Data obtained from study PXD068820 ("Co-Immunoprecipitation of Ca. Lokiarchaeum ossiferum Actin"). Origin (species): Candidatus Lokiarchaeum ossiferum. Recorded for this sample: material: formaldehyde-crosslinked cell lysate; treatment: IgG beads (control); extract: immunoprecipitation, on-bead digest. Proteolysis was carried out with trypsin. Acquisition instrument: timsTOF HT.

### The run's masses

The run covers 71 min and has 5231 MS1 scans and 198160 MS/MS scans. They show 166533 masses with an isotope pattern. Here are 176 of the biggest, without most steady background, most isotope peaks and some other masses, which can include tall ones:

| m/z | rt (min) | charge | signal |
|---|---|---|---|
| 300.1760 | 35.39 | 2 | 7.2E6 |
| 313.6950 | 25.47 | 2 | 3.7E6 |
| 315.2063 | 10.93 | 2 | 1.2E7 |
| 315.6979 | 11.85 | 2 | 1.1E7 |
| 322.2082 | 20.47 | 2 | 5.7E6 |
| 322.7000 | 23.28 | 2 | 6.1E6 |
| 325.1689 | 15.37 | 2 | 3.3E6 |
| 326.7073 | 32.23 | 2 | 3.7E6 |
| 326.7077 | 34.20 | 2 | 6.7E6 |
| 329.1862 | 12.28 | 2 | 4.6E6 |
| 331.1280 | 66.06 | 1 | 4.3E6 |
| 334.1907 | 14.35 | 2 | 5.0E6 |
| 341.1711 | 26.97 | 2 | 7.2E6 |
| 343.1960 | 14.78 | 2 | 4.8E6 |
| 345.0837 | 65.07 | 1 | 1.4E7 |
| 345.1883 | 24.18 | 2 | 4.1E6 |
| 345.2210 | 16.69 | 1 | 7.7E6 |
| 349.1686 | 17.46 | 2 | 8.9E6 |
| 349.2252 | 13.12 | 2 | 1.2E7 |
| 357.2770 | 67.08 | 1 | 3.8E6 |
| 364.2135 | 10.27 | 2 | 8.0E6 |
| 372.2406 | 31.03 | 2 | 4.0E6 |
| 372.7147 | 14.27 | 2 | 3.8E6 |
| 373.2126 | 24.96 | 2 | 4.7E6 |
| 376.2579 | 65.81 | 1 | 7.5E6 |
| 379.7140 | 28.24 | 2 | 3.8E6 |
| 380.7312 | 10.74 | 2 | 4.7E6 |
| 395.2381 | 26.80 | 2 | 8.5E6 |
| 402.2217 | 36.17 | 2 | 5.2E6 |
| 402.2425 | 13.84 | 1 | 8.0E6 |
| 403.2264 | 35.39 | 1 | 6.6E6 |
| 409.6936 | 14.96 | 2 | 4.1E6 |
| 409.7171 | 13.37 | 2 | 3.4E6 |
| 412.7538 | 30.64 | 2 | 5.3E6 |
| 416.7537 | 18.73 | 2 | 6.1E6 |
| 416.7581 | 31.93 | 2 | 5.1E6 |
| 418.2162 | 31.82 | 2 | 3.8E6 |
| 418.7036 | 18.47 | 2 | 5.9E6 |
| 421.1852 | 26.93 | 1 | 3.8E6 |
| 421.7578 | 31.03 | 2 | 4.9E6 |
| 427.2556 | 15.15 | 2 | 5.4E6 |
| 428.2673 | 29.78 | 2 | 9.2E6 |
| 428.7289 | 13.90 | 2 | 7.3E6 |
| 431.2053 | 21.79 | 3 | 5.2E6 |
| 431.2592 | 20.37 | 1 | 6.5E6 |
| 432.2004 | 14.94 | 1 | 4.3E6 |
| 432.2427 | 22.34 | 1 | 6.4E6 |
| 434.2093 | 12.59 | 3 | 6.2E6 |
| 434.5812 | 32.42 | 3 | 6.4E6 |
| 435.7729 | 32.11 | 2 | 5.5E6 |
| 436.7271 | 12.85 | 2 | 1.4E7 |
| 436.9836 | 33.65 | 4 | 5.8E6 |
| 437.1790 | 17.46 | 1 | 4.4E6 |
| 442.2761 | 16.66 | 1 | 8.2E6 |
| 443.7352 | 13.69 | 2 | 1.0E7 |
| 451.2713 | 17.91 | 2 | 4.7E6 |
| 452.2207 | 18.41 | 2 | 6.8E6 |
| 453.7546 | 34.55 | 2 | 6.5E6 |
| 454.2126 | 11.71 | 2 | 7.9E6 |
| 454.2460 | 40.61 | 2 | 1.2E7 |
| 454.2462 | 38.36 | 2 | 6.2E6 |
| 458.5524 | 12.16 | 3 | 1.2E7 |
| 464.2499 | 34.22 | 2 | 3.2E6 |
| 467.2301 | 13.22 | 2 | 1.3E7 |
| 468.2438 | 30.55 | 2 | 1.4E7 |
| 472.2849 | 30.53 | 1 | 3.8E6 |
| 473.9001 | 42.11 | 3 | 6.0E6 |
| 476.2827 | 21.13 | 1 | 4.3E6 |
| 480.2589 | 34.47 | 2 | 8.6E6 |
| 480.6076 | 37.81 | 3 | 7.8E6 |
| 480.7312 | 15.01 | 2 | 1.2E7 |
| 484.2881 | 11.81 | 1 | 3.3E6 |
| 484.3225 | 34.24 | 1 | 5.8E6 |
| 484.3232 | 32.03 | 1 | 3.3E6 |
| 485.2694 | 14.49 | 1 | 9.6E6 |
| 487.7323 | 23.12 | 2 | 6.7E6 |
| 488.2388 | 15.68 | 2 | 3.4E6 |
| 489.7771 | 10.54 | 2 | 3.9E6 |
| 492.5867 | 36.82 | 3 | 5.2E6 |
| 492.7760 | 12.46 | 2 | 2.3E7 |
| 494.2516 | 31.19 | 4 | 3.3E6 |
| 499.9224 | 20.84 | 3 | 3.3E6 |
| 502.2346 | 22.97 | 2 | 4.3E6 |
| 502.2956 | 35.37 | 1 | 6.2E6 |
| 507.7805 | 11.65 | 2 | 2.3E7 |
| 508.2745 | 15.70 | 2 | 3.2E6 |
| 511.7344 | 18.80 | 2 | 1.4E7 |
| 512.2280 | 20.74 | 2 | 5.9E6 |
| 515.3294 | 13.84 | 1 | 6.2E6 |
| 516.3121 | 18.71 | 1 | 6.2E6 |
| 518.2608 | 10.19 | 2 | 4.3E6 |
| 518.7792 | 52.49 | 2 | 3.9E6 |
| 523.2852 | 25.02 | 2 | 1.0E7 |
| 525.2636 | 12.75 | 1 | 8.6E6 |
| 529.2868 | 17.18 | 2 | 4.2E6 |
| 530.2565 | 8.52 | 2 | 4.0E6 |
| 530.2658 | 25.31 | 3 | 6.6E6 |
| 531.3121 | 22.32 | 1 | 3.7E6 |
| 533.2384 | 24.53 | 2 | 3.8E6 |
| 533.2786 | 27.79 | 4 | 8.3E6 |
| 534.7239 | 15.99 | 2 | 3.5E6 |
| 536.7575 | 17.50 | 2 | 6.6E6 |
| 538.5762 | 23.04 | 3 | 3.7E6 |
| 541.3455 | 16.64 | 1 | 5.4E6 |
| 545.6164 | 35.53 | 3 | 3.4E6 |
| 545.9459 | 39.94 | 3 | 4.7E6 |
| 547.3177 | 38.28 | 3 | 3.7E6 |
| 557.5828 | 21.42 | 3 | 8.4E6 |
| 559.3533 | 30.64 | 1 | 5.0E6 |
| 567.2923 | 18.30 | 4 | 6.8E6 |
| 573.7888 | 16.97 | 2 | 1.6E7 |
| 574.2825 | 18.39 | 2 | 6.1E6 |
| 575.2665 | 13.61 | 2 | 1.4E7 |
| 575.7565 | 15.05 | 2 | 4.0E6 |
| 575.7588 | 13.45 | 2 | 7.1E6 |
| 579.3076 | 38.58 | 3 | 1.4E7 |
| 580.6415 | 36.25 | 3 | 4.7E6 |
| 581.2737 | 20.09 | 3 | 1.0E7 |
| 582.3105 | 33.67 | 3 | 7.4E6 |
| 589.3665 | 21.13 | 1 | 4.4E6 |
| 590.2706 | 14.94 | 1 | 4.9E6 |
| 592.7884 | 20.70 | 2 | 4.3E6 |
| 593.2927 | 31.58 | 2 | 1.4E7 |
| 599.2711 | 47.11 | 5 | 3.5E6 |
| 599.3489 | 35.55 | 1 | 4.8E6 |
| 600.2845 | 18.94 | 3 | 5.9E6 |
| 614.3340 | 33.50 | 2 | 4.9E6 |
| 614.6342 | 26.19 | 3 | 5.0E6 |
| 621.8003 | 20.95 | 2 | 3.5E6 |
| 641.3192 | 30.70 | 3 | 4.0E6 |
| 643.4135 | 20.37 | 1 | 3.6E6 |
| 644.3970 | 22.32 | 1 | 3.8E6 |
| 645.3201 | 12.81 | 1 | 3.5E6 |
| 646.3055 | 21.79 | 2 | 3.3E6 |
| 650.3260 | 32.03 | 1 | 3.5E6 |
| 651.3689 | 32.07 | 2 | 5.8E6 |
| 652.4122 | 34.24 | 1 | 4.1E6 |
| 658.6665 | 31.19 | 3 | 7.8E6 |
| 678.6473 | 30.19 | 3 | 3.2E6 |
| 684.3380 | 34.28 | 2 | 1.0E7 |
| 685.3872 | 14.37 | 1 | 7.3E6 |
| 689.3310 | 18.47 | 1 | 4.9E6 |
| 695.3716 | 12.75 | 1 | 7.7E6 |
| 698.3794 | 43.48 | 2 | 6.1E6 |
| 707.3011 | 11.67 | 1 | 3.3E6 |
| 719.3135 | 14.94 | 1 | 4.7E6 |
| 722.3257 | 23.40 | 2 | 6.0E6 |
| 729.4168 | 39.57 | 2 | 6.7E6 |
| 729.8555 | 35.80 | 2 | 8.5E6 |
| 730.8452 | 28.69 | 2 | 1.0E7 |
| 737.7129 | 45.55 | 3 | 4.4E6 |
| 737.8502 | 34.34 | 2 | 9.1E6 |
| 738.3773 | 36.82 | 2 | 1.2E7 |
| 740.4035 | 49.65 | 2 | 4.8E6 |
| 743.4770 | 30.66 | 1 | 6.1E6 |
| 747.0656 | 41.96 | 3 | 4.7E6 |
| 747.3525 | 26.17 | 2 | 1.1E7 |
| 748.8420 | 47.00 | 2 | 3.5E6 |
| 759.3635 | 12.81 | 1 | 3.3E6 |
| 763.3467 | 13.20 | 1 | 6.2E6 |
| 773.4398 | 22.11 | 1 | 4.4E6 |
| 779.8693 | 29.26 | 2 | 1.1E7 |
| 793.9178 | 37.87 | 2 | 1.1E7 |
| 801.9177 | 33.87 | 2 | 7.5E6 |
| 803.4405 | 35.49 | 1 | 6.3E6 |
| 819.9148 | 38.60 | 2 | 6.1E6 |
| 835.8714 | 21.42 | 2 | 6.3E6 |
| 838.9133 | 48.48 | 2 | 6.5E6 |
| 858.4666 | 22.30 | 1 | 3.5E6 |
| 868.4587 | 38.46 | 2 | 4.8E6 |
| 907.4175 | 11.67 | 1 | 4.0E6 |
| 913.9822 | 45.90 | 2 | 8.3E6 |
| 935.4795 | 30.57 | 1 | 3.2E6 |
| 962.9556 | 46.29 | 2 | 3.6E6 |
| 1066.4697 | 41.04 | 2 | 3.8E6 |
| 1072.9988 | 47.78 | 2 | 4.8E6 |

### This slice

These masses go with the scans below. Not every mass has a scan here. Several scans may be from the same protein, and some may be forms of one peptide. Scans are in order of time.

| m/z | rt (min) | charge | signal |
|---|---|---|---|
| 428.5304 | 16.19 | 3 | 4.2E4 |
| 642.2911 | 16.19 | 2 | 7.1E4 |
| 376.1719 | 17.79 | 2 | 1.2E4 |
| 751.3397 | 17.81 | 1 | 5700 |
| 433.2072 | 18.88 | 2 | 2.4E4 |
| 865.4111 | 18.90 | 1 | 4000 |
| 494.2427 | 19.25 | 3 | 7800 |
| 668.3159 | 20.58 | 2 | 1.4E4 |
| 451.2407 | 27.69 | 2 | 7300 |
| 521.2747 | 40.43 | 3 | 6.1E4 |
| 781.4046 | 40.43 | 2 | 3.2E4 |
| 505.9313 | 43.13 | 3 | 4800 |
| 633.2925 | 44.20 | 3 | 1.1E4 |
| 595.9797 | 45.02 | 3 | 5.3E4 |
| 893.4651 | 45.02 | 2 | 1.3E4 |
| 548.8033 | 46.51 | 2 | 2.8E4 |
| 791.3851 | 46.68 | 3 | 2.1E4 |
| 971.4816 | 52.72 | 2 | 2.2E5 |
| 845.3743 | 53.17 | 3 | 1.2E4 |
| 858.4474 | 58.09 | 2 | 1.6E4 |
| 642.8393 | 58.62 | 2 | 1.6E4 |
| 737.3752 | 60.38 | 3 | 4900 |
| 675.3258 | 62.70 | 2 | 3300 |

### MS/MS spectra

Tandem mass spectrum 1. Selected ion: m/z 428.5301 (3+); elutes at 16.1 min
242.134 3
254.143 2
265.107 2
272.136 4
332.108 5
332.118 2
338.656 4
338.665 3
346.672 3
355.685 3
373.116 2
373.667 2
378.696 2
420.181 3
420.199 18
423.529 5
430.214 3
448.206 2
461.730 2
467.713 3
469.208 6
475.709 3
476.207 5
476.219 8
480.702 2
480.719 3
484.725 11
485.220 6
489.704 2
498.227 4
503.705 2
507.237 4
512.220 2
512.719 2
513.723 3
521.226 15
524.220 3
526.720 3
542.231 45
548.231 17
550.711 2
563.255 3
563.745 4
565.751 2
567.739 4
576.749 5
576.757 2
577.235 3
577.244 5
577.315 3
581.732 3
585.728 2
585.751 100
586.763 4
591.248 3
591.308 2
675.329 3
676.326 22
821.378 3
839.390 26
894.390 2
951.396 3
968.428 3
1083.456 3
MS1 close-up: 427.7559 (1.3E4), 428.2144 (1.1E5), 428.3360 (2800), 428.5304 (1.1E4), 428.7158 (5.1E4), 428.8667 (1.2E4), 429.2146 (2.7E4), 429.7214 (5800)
Fragment ions: 548.231 y4+, 676.326 y5+ +K, 338.665 y5++, 839.390 y6+ +Y, 420.199 y6++, 968.428 y7+ +E, 484.725 y7++, 1083.456 y8+ +D, 542.231 y8++, 585.751 y9++ +S, 821.378 y6-H2O+, 951.396 y7-NH3+, 475.709 y7-H2O++, 476.207 y7-NH3++, 576.749 y9-H2O++, 577.235 y9-NH3++, 272.136 RD internal, 332.108 SDE internal
Sequences that fit:
1. LSDEYKRDEE (secure, 99%)

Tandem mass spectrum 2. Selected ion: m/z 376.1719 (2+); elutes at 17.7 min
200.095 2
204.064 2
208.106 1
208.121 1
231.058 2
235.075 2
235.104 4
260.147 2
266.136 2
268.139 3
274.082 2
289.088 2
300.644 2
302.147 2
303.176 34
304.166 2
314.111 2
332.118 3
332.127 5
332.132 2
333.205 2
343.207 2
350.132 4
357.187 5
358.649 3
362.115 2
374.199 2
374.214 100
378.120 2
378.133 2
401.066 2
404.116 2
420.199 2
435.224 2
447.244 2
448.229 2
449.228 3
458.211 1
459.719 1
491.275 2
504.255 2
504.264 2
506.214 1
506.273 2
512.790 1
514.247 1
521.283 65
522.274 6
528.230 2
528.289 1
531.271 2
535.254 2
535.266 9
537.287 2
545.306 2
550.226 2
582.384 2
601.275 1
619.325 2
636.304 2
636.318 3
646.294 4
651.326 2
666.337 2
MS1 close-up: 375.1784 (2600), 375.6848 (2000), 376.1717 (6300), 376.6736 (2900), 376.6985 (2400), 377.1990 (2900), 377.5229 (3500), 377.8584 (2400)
Fragment ions: 303.176 y3+ +GAR, 374.214 y4+ +A, 521.283 y5+ +F, 636.304 y6+ +D, 231.058 b2+ +DD, 378.133 b3+ +F, 357.187 y4-NH3+, 504.255 y5-NH3+, 350.132 a3+
Sequences that fit:
1. DDFAGAR (probable, 95%)

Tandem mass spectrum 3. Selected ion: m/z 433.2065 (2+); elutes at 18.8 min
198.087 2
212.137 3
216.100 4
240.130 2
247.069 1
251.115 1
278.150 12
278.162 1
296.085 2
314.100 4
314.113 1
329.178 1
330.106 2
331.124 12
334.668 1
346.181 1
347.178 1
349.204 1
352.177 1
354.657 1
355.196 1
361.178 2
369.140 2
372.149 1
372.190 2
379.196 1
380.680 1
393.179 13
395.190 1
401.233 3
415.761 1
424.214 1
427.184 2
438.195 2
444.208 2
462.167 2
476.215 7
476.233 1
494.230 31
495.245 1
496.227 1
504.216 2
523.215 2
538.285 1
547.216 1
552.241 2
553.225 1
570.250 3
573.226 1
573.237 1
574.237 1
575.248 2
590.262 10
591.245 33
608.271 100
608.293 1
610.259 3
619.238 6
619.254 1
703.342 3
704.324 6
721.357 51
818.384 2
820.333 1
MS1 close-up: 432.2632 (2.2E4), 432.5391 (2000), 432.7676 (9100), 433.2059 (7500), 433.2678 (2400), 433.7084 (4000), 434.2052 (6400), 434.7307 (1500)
Fragment ions: 278.150 y2+ +MK, 393.179 y3+ +D, 494.230 y4+ +T, 608.271 y5+ +N, 721.357 y6+ +L, 361.178 y6++, 372.190 b4+, 476.215 y4-H2O+, 590.262 y5-H2O+, 591.245 y5-NH3+, 703.342 y6-H2O+, 704.324 y6-NH3+, 352.177 y6-H2O++, 240.130 b3-H2O+, 570.250 b6-H2O+, 198.087 NT-H2O internal, 216.100 NT internal, 331.124 NTD internal, 444.208 LNTD internal, 462.167 NTDM internal
Sequences that fit:
1. GSLNTDMK (secure, 99%)

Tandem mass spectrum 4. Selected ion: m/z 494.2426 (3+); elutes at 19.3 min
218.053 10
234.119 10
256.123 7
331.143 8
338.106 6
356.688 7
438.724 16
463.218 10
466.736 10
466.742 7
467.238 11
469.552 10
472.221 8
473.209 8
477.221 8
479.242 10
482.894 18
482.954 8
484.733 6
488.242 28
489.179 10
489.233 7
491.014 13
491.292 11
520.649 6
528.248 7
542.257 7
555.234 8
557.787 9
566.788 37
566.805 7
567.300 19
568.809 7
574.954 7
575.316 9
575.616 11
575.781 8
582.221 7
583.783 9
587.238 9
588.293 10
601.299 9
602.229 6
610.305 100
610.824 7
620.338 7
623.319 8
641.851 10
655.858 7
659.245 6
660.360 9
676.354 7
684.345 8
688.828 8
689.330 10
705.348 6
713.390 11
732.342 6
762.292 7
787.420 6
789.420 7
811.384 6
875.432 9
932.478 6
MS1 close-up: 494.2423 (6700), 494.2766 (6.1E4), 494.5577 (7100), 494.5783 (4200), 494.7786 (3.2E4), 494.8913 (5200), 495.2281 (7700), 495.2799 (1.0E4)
Fragment ions: 575.316 y5+, 356.688 y6++ +H, 875.432 y7+ +Y, 466.736 y8++ +G, 566.788 y10++ +TV, 610.305 y11++ +S, 557.787 y10-H2O++, 601.299 y11-H2O++, 331.143 b3-H2O+, 473.209 b9-H2O++, 488.242 parent-H2O+++, 467.238 y8++ isotope
Sequences that fit:
1. NFSTVGYHGENKK (secure, 99%)

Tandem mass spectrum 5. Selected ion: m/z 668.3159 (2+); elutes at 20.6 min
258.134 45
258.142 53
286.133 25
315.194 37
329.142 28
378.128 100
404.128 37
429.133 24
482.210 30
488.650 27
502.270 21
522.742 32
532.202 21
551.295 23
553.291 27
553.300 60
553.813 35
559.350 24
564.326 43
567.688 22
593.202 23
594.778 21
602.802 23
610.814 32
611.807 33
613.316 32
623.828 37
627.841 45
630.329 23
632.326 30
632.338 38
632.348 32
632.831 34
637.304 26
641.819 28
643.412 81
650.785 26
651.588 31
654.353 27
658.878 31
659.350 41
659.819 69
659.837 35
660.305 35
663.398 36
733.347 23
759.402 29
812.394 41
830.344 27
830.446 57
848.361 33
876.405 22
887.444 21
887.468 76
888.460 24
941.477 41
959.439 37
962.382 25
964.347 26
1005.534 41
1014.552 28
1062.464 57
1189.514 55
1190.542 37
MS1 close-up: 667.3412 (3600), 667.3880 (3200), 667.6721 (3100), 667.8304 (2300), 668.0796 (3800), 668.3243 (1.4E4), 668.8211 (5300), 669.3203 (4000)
Fragment ions: 759.402 y6+, 830.446 y7+ +A, 887.468 y8+ +G, 553.291 y10++ +FA, 610.814 y11++ +D, 378.128 b3+ +DDF, 848.361 b8+, 962.382 b9+ +N, 1189.514 b11+ +VQ, 258.142 y2-NH3+, 941.477 y9-NH3+, 830.344 b8-H2O+, 329.142 DNV internal
Sequences that fit:
1. DDFAGARDNVQK (secure, 99%)

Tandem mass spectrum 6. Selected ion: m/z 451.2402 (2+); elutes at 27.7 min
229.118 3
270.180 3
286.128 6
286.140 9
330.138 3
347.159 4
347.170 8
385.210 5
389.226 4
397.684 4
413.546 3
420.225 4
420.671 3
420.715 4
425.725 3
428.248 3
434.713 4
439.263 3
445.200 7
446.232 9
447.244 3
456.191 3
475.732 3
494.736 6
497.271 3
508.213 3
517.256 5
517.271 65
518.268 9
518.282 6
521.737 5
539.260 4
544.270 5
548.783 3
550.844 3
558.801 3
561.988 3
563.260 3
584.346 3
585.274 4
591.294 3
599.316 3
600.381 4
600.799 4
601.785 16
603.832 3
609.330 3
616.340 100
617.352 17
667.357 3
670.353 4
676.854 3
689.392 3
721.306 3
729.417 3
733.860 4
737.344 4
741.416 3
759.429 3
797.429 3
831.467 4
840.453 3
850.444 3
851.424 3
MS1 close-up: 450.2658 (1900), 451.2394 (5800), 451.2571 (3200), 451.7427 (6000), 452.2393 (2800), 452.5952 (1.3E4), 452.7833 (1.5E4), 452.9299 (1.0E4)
Fragment ions: 347.170 y3+ +DGR, 446.232 y4+ +V, 517.271 y5+ +A, 616.340 y6+ +V, 729.417 y7+ +I, 286.140 b3+ +DGI, 385.210 b4+ +V, 670.353 b7+ +AVD, 330.138 y3-NH3+, 599.316 y6-NH3+, 270.180 GIV internal
Sequences that fit:
1. DGIVAVDGR (secure, 99%)

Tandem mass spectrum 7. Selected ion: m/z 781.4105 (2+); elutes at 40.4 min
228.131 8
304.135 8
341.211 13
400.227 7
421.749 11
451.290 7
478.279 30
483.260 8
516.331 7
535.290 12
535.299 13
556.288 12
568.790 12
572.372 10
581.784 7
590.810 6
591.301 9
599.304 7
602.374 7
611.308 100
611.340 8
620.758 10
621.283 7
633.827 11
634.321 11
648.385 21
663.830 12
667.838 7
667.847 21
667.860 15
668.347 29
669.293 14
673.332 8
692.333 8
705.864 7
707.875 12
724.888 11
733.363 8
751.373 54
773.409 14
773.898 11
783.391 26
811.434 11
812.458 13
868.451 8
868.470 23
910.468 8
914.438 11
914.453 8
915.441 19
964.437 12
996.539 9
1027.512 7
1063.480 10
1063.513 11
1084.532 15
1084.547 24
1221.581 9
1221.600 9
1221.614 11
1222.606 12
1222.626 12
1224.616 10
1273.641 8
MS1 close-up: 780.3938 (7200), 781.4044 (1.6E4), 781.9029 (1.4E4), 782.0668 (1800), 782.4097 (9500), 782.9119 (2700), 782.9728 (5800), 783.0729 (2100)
Fragment ions: 751.373 y8+, 914.438 y9+ +Y, 1027.512 y10+ +L, 1084.547 y11+ +G, 1221.600 y12+ +H, 611.308 y12++, 667.847 y13++ +I, 228.131 b2+ +NL, 478.279 b4+ +IH, 535.299 b5+ +G, 648.385 b6+ +L, 868.470 b8+ +YG, 996.539 b10+ +GA, 599.304 b12++ +NS, 733.363 y8-H2O+, 663.830 b13-H2O++, 668.347 y13++ isotope, 1222.606 y12+ isotope
Sequences that fit:
1. NLIHGLYGGANSFAK (secure, 99%)

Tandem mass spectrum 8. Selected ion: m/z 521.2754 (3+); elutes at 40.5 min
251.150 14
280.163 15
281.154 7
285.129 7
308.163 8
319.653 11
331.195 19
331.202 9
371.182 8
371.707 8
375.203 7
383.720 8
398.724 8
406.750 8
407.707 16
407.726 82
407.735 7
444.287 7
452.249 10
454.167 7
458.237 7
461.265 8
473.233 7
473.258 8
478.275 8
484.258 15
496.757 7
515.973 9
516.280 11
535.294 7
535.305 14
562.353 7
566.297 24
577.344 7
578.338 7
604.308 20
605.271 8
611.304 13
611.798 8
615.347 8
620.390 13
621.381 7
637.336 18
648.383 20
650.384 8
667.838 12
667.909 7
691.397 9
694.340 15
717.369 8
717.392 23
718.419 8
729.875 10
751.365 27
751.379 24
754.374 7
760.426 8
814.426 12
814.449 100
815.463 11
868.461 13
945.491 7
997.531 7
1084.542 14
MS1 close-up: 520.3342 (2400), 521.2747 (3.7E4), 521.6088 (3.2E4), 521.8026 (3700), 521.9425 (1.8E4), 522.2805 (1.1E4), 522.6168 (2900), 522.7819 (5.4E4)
Same neutral mass as scan 7, at another charge and at about the same time. The peaks in common include that scan's b4+, b5+, b6+, b8+, y8+, y11+, y12++ and y13++.
Fragment ions: 452.249 y4+, 566.297 y5+ +N, 637.336 y6+ +A, 694.340 y7+ +G, 751.379 y8+ +G, 1084.542 y11+ +GLY, 611.304 y12++ +H, 667.838 y13++ +I, 478.275 b4+, 535.294 b5+ +G, 648.383 b6+ +L, 868.461 b8+ +YG, 620.390 a6+
Sequences that fit:
1. NLIHGLYGGANSFAK (secure, 99%)

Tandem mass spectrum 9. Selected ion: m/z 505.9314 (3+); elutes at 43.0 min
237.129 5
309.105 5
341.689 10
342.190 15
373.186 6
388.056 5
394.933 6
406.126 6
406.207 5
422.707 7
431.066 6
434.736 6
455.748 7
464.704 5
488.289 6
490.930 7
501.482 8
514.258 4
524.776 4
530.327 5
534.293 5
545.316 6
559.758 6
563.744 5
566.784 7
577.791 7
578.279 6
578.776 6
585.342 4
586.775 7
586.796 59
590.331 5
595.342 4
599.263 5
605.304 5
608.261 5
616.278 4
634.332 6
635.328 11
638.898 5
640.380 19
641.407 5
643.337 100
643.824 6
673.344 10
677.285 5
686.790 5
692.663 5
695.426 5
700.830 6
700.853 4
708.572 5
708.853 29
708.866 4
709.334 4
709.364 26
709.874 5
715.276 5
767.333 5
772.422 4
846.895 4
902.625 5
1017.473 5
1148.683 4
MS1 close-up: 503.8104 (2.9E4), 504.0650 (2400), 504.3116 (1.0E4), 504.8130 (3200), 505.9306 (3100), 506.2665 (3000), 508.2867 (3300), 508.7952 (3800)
Fragment ions: 545.316 y4+, 341.689 y5++ +H, 455.748 y7++ +ID, 586.796 y9++ +FD, 643.337 y10++ +L, 708.853 y11++ +M, 577.791 y9-H2O++, 578.279 y9-NH3++, 634.332 y10-H2O++, 578.776 y9-NH3++ isotope
Sequences that fit:
1. VMLFDIDHVDRR (secure, 99%)

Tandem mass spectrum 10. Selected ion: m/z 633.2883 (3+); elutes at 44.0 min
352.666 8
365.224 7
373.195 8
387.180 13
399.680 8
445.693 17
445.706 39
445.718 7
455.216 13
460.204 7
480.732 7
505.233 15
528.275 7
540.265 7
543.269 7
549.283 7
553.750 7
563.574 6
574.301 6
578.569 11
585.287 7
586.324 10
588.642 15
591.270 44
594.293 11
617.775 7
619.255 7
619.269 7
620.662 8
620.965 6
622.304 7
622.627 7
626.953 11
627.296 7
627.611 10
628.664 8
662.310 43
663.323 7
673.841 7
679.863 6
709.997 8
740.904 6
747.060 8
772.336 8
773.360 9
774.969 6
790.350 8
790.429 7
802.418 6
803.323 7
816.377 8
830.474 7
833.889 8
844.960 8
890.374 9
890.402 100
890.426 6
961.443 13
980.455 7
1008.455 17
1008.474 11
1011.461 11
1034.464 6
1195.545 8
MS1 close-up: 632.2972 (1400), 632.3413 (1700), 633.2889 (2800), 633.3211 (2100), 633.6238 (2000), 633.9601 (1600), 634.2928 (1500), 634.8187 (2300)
Fragment ions: 591.270 y5+, 662.310 y6+ +A, 890.402 y8+ +PM, 445.706 y8++, 961.443 y9+ +A, 1195.545 y11+ +SF, 790.350 b7+, 1008.455 b9+ +FA, 772.336 b7-H2O+, 460.204 b8-H2O++, 627.296 parent-H2O+++, 627.611 parent-NH3+++
Sequences that fit:
1. SHFLM[+15.9949]ASFAPMATAEDR (probable, 90%)

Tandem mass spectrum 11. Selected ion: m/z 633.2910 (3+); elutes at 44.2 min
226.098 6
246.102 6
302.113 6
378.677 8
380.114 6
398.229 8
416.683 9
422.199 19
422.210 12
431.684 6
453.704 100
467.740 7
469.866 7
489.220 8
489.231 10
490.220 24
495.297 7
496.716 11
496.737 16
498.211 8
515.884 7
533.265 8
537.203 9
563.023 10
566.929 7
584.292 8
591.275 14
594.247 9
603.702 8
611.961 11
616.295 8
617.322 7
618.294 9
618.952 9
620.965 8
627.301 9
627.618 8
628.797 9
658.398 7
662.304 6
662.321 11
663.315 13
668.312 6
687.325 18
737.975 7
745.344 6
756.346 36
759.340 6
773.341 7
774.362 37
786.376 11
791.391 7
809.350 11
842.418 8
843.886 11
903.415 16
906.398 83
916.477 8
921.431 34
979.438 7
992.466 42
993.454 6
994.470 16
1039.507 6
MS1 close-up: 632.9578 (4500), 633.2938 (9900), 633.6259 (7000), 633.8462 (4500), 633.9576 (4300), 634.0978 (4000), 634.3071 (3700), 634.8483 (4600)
Fragment ions: 490.220 y4+, 591.275 y5+ +T, 662.304 y6+ +A, 809.350 y7+ +M[+15.9949], 906.398 y8+ +P, 453.704 y8++, 489.220 y9++ +A, 616.295 b5+, 687.325 b6+ +A, 774.362 b7+ +S, 921.431 b8+ +F, 992.466 b9+ +A, 496.737 b9++, 745.344 y7-CH4SO+, 756.346 b7-H2O+, 378.677 b7-H2O++, 903.415 b8-H2O+, 611.961 parent-CH4SO+++, 627.618 parent-NH3+++
Sequences that fit:
1. SHFLMASFAPM[+15.9949]ATAEDR (secure, 99%)

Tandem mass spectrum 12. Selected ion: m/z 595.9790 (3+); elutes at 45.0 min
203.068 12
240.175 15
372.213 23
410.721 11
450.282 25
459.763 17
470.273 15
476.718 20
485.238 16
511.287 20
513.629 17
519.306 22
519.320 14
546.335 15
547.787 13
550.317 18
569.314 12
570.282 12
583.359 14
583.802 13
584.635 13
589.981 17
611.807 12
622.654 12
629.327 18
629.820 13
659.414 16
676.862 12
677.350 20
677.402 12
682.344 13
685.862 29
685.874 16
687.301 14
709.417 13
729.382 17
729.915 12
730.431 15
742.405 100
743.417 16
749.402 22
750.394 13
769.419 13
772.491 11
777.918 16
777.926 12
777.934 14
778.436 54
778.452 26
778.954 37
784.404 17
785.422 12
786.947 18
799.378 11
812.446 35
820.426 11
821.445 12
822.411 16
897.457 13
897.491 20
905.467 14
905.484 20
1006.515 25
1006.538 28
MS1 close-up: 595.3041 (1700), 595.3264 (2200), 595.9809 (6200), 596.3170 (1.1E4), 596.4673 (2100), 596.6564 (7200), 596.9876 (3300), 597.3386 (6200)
Fragment ions: 749.402 y6+, 905.484 y8+ +GV, 1006.538 y9+ +T, 629.327 y11++ +NH, 685.862 y12++ +I, 742.405 y13++ +L, 777.926 y14++ +A, 821.445 y15++ +S, 676.862 y12-H2O++, 677.350 y12-NH3++, 769.419 y14-NH3++, 812.446 y15-H2O++, 511.287 b6-H2O+, 589.981 parent-H2O+++
Sequences that fit:
1. SGSALINHTGVAEIFNR (secure, 99%)

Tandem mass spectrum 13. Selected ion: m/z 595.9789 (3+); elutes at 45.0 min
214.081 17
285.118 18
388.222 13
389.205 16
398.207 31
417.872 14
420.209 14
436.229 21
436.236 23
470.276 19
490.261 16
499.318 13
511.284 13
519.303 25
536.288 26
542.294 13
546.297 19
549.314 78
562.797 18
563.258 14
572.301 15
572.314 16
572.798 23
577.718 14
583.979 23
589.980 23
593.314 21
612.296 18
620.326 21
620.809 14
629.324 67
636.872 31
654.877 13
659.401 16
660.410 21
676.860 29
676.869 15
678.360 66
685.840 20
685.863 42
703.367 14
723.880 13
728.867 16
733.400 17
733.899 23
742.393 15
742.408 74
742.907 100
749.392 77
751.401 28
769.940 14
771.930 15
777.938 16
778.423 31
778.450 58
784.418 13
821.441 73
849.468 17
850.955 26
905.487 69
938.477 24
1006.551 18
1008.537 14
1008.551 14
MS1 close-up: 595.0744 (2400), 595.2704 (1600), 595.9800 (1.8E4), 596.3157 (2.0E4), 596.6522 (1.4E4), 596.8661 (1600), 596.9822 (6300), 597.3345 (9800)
The same precursor as scan 12 and at about the same time. The peaks in common include that scan's y6+, y8+, y9+, y11++, y12++, y13++, y14++ and y15++.
Fragment ions: 436.229 y3+ +FNR, 549.314 y4+ +I, 678.360 y5+ +E, 749.392 y6+ +A, 905.487 y8+ +GV, 1006.551 y9+ +T, 572.301 y10++ +H, 629.324 y11++ +N, 685.863 y12++ +I, 742.408 y13++ +L, 777.938 y14++ +A, 821.441 y15++ +S, 938.477 b10+, 620.326 y11-H2O++, 620.809 y11-NH3++, 676.860 y12-H2O++, 733.400 y13-H2O++, 733.899 y13-NH3++, 214.081 b3-H2O+, 285.118 b4-H2O+, 398.207 b5-H2O+, 511.284 b6-H2O+, 589.980 parent-H2O+++, 742.907 y13++ isotope
Sequences that fit:
1. SGSALINHTGVAEIFNR (secure, 99%)

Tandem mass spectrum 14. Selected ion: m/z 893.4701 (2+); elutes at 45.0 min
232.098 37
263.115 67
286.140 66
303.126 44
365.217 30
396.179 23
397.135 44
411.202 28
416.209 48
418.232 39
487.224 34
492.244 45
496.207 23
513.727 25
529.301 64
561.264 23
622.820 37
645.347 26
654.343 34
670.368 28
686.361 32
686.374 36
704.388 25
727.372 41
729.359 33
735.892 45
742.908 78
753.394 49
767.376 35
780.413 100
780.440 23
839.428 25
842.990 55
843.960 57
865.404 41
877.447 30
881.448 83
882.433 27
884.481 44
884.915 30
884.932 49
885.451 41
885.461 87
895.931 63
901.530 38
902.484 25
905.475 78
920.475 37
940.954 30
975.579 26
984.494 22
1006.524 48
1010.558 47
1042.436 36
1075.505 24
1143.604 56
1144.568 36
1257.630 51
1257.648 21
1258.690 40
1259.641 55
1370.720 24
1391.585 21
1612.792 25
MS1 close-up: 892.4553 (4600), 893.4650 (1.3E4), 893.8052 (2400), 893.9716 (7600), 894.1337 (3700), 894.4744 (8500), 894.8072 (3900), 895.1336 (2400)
Fragment ions: 905.475 y8+, 1006.524 y9+ +T, 1143.604 y10+ +H, 1257.630 y11+ +N, 1370.720 y12+ +I, 303.126 b4+, 416.209 b5+ +L, 529.301 b6+ +I, 780.413 b8+ +NH, 881.448 b9+ +T, 920.475 b10-H2O+
Sequences that fit:
1. SGSALINHTGVAEIFNR (probable, 90%)

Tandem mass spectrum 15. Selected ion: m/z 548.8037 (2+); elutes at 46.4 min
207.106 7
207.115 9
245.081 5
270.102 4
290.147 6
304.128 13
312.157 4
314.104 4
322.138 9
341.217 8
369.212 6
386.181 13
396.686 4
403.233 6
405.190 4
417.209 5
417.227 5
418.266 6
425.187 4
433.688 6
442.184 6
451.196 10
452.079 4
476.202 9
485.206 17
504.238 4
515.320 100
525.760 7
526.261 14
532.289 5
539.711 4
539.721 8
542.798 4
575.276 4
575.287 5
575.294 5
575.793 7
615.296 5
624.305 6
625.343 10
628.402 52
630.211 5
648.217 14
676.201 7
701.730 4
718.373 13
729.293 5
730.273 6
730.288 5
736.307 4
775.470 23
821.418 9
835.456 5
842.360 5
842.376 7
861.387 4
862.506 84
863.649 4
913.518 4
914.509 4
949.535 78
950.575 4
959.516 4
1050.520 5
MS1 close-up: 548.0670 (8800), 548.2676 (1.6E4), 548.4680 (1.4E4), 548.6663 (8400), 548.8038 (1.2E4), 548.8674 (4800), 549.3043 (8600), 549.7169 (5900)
Fragment ions: 418.266 y4+, 515.320 y5+ +P, 628.402 y6+ +I, 775.470 y7+ +F, 862.506 y8+ +S, 949.535 y9+ +S, 322.138 b3+ +FSS, 304.128 b3-H2O+, 451.196 b4-H2O+, 207.115 a2+, 369.212 IPTG internal
Sequences that fit:
1. FSSFIPTGIK (secure, 99%)

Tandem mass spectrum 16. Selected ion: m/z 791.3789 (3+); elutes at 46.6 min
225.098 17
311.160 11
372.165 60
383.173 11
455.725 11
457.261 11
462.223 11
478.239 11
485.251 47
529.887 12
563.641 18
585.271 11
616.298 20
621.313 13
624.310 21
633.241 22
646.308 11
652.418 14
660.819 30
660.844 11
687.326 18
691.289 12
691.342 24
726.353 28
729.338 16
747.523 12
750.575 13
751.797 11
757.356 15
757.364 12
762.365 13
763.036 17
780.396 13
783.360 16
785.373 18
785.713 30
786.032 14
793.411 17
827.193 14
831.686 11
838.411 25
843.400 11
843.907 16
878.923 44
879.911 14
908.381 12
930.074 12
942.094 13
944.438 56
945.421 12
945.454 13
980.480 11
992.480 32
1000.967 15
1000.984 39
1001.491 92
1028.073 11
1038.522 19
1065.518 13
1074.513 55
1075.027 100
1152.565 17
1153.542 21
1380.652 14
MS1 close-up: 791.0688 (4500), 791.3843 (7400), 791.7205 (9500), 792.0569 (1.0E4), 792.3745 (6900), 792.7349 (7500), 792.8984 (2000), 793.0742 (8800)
Relative to scan 11, this peptide measures about 474.26 Da heavier. The peaks in common include scan 11's b5+, b6+ and b9+. Moved by the same mass, divided by the ion's charge: scan 11's y8+ to 1380.652 (y12+ here), y9++ to 726.353 (y13++ here).
Fragment ions: 780.396 y6+, 980.480 y8+ +AE, 1152.565 y10+ +AT, 1380.652 y12+ +PM, 726.353 y13++ +A, 843.400 y15++ +SF, 878.923 y16++ +A, 944.438 y17++ +M, 1000.984 y18++ +L, 1074.513 y19++ +F, 762.365 y20+++ +H, 225.098 b2+ +SH, 372.165 b3+ +F, 485.251 b4+ +L, 616.298 b5+ +M, 687.326 b6+ +A, 992.480 b9+ +SFA, 646.308 b12++ +PMA, 1065.518 y19-H2O++, 785.373 parent-H2O+++, 785.713 parent-NH3+++, 843.907 y15++ isotope, 1001.491 y18++ isotope
Sequences that fit:
1. SHFLMASFAPMATAEDRQYAK (secure, 99%)

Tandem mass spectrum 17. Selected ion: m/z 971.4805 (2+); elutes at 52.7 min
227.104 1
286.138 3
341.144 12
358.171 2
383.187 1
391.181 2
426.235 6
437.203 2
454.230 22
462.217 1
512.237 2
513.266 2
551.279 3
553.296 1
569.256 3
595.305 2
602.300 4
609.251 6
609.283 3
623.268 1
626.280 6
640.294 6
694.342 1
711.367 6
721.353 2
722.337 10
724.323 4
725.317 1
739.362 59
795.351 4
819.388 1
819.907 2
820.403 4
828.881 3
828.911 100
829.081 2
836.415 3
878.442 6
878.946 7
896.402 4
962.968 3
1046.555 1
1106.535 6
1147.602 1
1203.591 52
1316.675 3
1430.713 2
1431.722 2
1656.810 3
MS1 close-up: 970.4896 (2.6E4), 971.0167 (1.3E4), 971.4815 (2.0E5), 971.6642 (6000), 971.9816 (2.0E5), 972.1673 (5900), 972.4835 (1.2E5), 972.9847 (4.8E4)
Fragment ions: 391.181 y3+ +EDK, 462.217 y4+ +A, 609.283 y5+ +F, 724.323 y6+ +D, 795.351 y7+ +A, 896.402 y8+ +T, 1106.535 y10+ +PL, 1203.591 y11+ +P, 602.300 y11++, 1316.675 y12+ +L, 1430.713 y13+ +N, 1656.810 y15+ +PE, 828.911 y15++, 878.442 y16++ +V, 286.138 b3+ +DAV, 383.187 b4+ +P, 512.237 b5+ +E, 626.280 b6+ +N, 739.362 b7+ +L, 836.415 b8+ +P, 1046.555 b10+ +PL, 1147.602 b11+ +T, 819.907 y15-H2O++, 820.403 y15-NH3++, 609.251 b6-NH3+, 721.353 b7-H2O+, 722.337 b7-NH3+, 819.388 b8-NH3+, 711.367 a7+, 962.968 parent-NH3++, 227.104 PE internal, 341.144 PEN internal, 454.230 PENL internal, 551.279 PENLP internal, 595.305 PPLTAD internal, 878.946 y16++ isotope, 1431.722 y13+ isotope
Sequences that fit:
1. DAVPENLPPLTADFAEDK (favoured, 75%)

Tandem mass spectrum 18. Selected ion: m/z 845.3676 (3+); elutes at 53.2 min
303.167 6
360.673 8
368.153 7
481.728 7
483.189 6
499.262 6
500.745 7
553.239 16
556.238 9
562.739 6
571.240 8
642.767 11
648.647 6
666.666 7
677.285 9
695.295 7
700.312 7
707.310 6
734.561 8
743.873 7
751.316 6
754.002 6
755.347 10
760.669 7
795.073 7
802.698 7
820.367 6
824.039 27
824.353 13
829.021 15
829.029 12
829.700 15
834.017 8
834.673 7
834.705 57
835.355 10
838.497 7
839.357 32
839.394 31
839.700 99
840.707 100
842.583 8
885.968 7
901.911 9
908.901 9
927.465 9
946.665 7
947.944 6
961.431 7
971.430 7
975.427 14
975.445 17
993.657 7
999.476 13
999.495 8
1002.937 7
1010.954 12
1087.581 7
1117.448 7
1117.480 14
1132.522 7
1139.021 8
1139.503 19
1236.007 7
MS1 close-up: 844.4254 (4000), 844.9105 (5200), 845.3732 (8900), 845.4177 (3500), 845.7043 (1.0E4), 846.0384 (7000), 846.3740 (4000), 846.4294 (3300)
Fragment ions: none
Sequences that fit: unknown

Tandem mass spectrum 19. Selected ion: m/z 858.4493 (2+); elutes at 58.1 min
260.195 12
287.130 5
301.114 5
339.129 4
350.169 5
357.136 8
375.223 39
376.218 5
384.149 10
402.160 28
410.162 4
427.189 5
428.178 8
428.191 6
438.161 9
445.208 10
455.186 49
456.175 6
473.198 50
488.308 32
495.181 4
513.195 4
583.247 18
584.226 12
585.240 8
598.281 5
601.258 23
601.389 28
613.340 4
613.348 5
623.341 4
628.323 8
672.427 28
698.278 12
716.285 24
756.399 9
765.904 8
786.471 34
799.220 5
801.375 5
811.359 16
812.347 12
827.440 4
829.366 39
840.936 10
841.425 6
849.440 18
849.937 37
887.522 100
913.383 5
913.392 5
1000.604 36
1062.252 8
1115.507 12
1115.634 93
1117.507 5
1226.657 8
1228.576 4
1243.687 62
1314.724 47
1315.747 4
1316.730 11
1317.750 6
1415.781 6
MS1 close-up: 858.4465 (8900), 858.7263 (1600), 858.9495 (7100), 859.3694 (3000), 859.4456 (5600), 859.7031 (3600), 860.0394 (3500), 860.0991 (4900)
Fragment ions: 260.195 y2+ +IK, 375.223 y3+ +D, 488.308 y4+ +L, 601.389 y5+ +L, 672.427 y6+ +A, 786.471 y7+ +N, 887.522 y8+ +T, 1000.604 y9+ +I, 1115.634 y10+ +D, 1243.687 y11+ +Q, 1314.724 y12+ +A, 1415.781 y13+ +T, 301.114 b3+ +GEN, 402.160 b4+ +T, 473.198 b5+ +A, 601.258 b6+ +Q, 716.285 b7+ +D, 829.366 b8+ +I, 1115.507 b11+ +TNA, 1228.576 b12+ +L, 1226.657 y11-NH3+, 613.340 y11-H2O++, 756.399 y14-H2O++, 384.149 b4-H2O+, 455.186 b5-H2O+, 456.175 b5-NH3+, 583.247 b6-H2O+, 584.226 b6-NH3+, 698.278 b7-H2O+, 811.359 b8-H2O+, 812.347 b8-NH3+, 913.392 b9-NH3+, 801.375 a8+, 849.440 parent-H2O++, 849.937 parent-NH3++
Sequences that fit:
1. GENTAQDITNALLDIK (secure, 99%)

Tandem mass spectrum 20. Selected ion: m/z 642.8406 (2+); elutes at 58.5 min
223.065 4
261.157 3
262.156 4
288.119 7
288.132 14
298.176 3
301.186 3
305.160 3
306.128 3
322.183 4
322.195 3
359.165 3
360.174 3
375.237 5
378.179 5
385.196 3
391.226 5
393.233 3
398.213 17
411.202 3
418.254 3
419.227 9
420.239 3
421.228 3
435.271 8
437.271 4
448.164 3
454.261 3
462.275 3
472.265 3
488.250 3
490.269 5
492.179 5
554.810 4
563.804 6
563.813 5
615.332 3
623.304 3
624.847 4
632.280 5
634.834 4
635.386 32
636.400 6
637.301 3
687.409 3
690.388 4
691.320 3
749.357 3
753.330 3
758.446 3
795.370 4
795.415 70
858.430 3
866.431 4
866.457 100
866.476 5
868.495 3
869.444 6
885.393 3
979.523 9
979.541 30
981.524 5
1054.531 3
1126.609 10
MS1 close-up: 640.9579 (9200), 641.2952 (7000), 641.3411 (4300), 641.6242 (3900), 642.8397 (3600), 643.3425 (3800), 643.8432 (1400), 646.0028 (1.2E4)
Fragment ions: 322.183 y2+ +FR, 435.271 y3+ +L, 635.386 y5+ +SL, 795.415 y6+ +C[+57.0215], 398.213 y6++, 866.457 y7+ +A, 979.541 y8+ +L, 1126.609 y9+ +F, 563.804 y9++, 419.227 b4+, 490.269 b5+ +A, 305.160 y2-NH3+, 554.810 y9-H2O++, 288.132 b3-H2O+, 632.280 b6-H2O+, 261.157 FL internal
Sequences that fit:
1. GTFLAC[+57.0215]SLLFR (secure, 99%)

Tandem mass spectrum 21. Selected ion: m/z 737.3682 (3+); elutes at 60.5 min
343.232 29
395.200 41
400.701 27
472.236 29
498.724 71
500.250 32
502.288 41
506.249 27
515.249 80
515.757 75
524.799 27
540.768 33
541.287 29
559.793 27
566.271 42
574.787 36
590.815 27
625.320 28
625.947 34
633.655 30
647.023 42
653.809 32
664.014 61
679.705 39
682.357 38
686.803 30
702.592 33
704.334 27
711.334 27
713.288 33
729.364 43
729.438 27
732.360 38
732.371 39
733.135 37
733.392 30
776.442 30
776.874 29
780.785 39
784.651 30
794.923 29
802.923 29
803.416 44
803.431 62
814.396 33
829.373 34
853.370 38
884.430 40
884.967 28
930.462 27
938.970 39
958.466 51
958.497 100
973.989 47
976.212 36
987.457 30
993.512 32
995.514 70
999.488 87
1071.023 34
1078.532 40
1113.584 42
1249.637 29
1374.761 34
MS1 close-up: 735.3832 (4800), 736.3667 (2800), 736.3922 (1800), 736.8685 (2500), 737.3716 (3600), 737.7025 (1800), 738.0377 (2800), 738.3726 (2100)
Fragment ions: 776.442 y6+, 502.288 y8++ +NI, 559.793 y9++ +D, 938.970 y16++, 995.514 y17++ +L, 664.014 y17+++, 930.462 y16-NH3++
Sequences that fit:
1. GYLGEGRDMIDNIMEQLKK (probable, 90%)

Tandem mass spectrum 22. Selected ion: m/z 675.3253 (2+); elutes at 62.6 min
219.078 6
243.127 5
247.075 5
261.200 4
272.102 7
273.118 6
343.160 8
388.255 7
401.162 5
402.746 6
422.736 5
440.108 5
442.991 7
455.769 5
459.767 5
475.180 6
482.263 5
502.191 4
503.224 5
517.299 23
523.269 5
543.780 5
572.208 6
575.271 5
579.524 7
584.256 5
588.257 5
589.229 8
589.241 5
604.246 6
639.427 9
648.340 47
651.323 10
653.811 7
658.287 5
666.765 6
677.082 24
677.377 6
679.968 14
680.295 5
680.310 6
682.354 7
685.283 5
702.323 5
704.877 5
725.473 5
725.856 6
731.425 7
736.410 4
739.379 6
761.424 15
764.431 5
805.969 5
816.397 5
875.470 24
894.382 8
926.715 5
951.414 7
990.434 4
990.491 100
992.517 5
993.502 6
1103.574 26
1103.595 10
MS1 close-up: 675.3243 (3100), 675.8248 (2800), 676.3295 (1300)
Fragment ions: 388.255 y3+ +QLK, 517.299 y4+ +E, 648.340 y5+ +M, 761.424 y6+ +I, 875.470 y7+ +N, 990.491 y8+ +D, 1103.574 y9+ +I, 247.075 b2+ +DM, 475.180 b4+ +ID, 589.229 b5+ +N, 543.780 y9-NH3++, 572.208 b5-NH3+, 685.283 b6-NH3+, 219.078 a2+, 343.160 IDN internal
Sequences that fit:
1. DMIDNIMEQLK (secure, 99%)

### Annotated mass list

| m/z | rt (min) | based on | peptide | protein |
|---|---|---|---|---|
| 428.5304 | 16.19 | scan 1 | LSDEYKRDEE | Tubulin-like protein CetZ (A0ABY6HLN9) |
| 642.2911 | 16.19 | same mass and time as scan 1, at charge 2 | LSDEYKRDEE | Tubulin-like protein CetZ (A0ABY6HLN9) |
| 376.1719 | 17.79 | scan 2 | DDFAGAR | Tubulin-like protein CetZ (A0ABY6HLN9) |
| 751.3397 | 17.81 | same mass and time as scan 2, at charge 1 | DDFAGAR | Tubulin-like protein CetZ (A0ABY6HLN9) |
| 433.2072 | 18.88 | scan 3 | GSLNTDMK | Tubulin-like protein CetZ (A0ABY6HLN9) |
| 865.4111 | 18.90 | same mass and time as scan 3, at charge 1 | GSLNTDMK | Tubulin-like protein CetZ (A0ABY6HLN9) |
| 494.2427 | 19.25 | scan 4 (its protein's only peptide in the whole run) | NFSTVGYHGENKK | Uncharacterized protein (A0ABY6HUF2) (rests on one peptide) |
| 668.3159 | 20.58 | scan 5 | DDFAGARDNVQK | Tubulin-like protein CetZ (A0ABY6HLN9) |
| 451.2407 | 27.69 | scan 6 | DGIVAVDGR | Acetate--CoA ligase [ADP-forming] I subunit beta (A0ABY6HPF0) |
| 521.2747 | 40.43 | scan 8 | NLIHGLYGGANSFAK | Tubulin-like protein CetZ (A0ABY6HLN9) |
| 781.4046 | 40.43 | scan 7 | NLIHGLYGGANSFAK | Tubulin-like protein CetZ (A0ABY6HLN9) |
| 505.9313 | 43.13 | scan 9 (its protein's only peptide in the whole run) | VMLFDIDHVDRR | N-acetyltransferase domain-containing protein (A0ABY6HXJ0) (rests on one peptide) |
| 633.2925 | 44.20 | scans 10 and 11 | SHFLMASFAPM[+15.9949]ATAEDR | Tubulin-like protein CetZ (A0ABY6HLN9) |
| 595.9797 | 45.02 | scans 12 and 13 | SGSALINHTGVAEIFNR | Tubulin-like protein CetZ (A0ABY6HLN9) |
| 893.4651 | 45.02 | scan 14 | SGSALINHTGVAEIFNR | Tubulin-like protein CetZ (A0ABY6HLN9) |
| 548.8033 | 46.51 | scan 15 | FSSFIPTGIK | Tubulin-like protein CetZ (A0ABY6HLN9) |
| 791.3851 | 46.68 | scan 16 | SHFLMASFAPMATAEDRQYAK | Tubulin-like protein CetZ (A0ABY6HLN9) |
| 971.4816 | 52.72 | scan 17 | DAVPENLPPLTADFAEDK (uncertain) | - |
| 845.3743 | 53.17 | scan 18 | no label | - |
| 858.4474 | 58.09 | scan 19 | GENTAQDITNALLDIK | Tubulin-like protein CetZ (A0ABY6HLN9) |
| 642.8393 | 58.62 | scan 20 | GTFLAC[+57.0215]SLLFR | Tubulin-like protein CetZ (A0ABY6HLN9) |
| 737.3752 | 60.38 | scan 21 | GYLGEGRDMIDNIMEQLKK | Tubulin-like protein CetZ (A0ABY6HLN9) |
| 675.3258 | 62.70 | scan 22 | DMIDNIMEQLK | Tubulin-like protein CetZ (A0ABY6HLN9) |

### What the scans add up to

- Scans 1, 2, 3, 5, 7, 8, 10, 11, 12, 13, 14, 15, 16, 19, 20, 21 and 22: 13 peptides of Tubulin-like protein CetZ (NEF87_000709, A0ABY6HLN9). These scans cover residues 88-121, 243-250, 262-282, 307-333, 338-347, 361-377 and 403-424 of its 424 residues.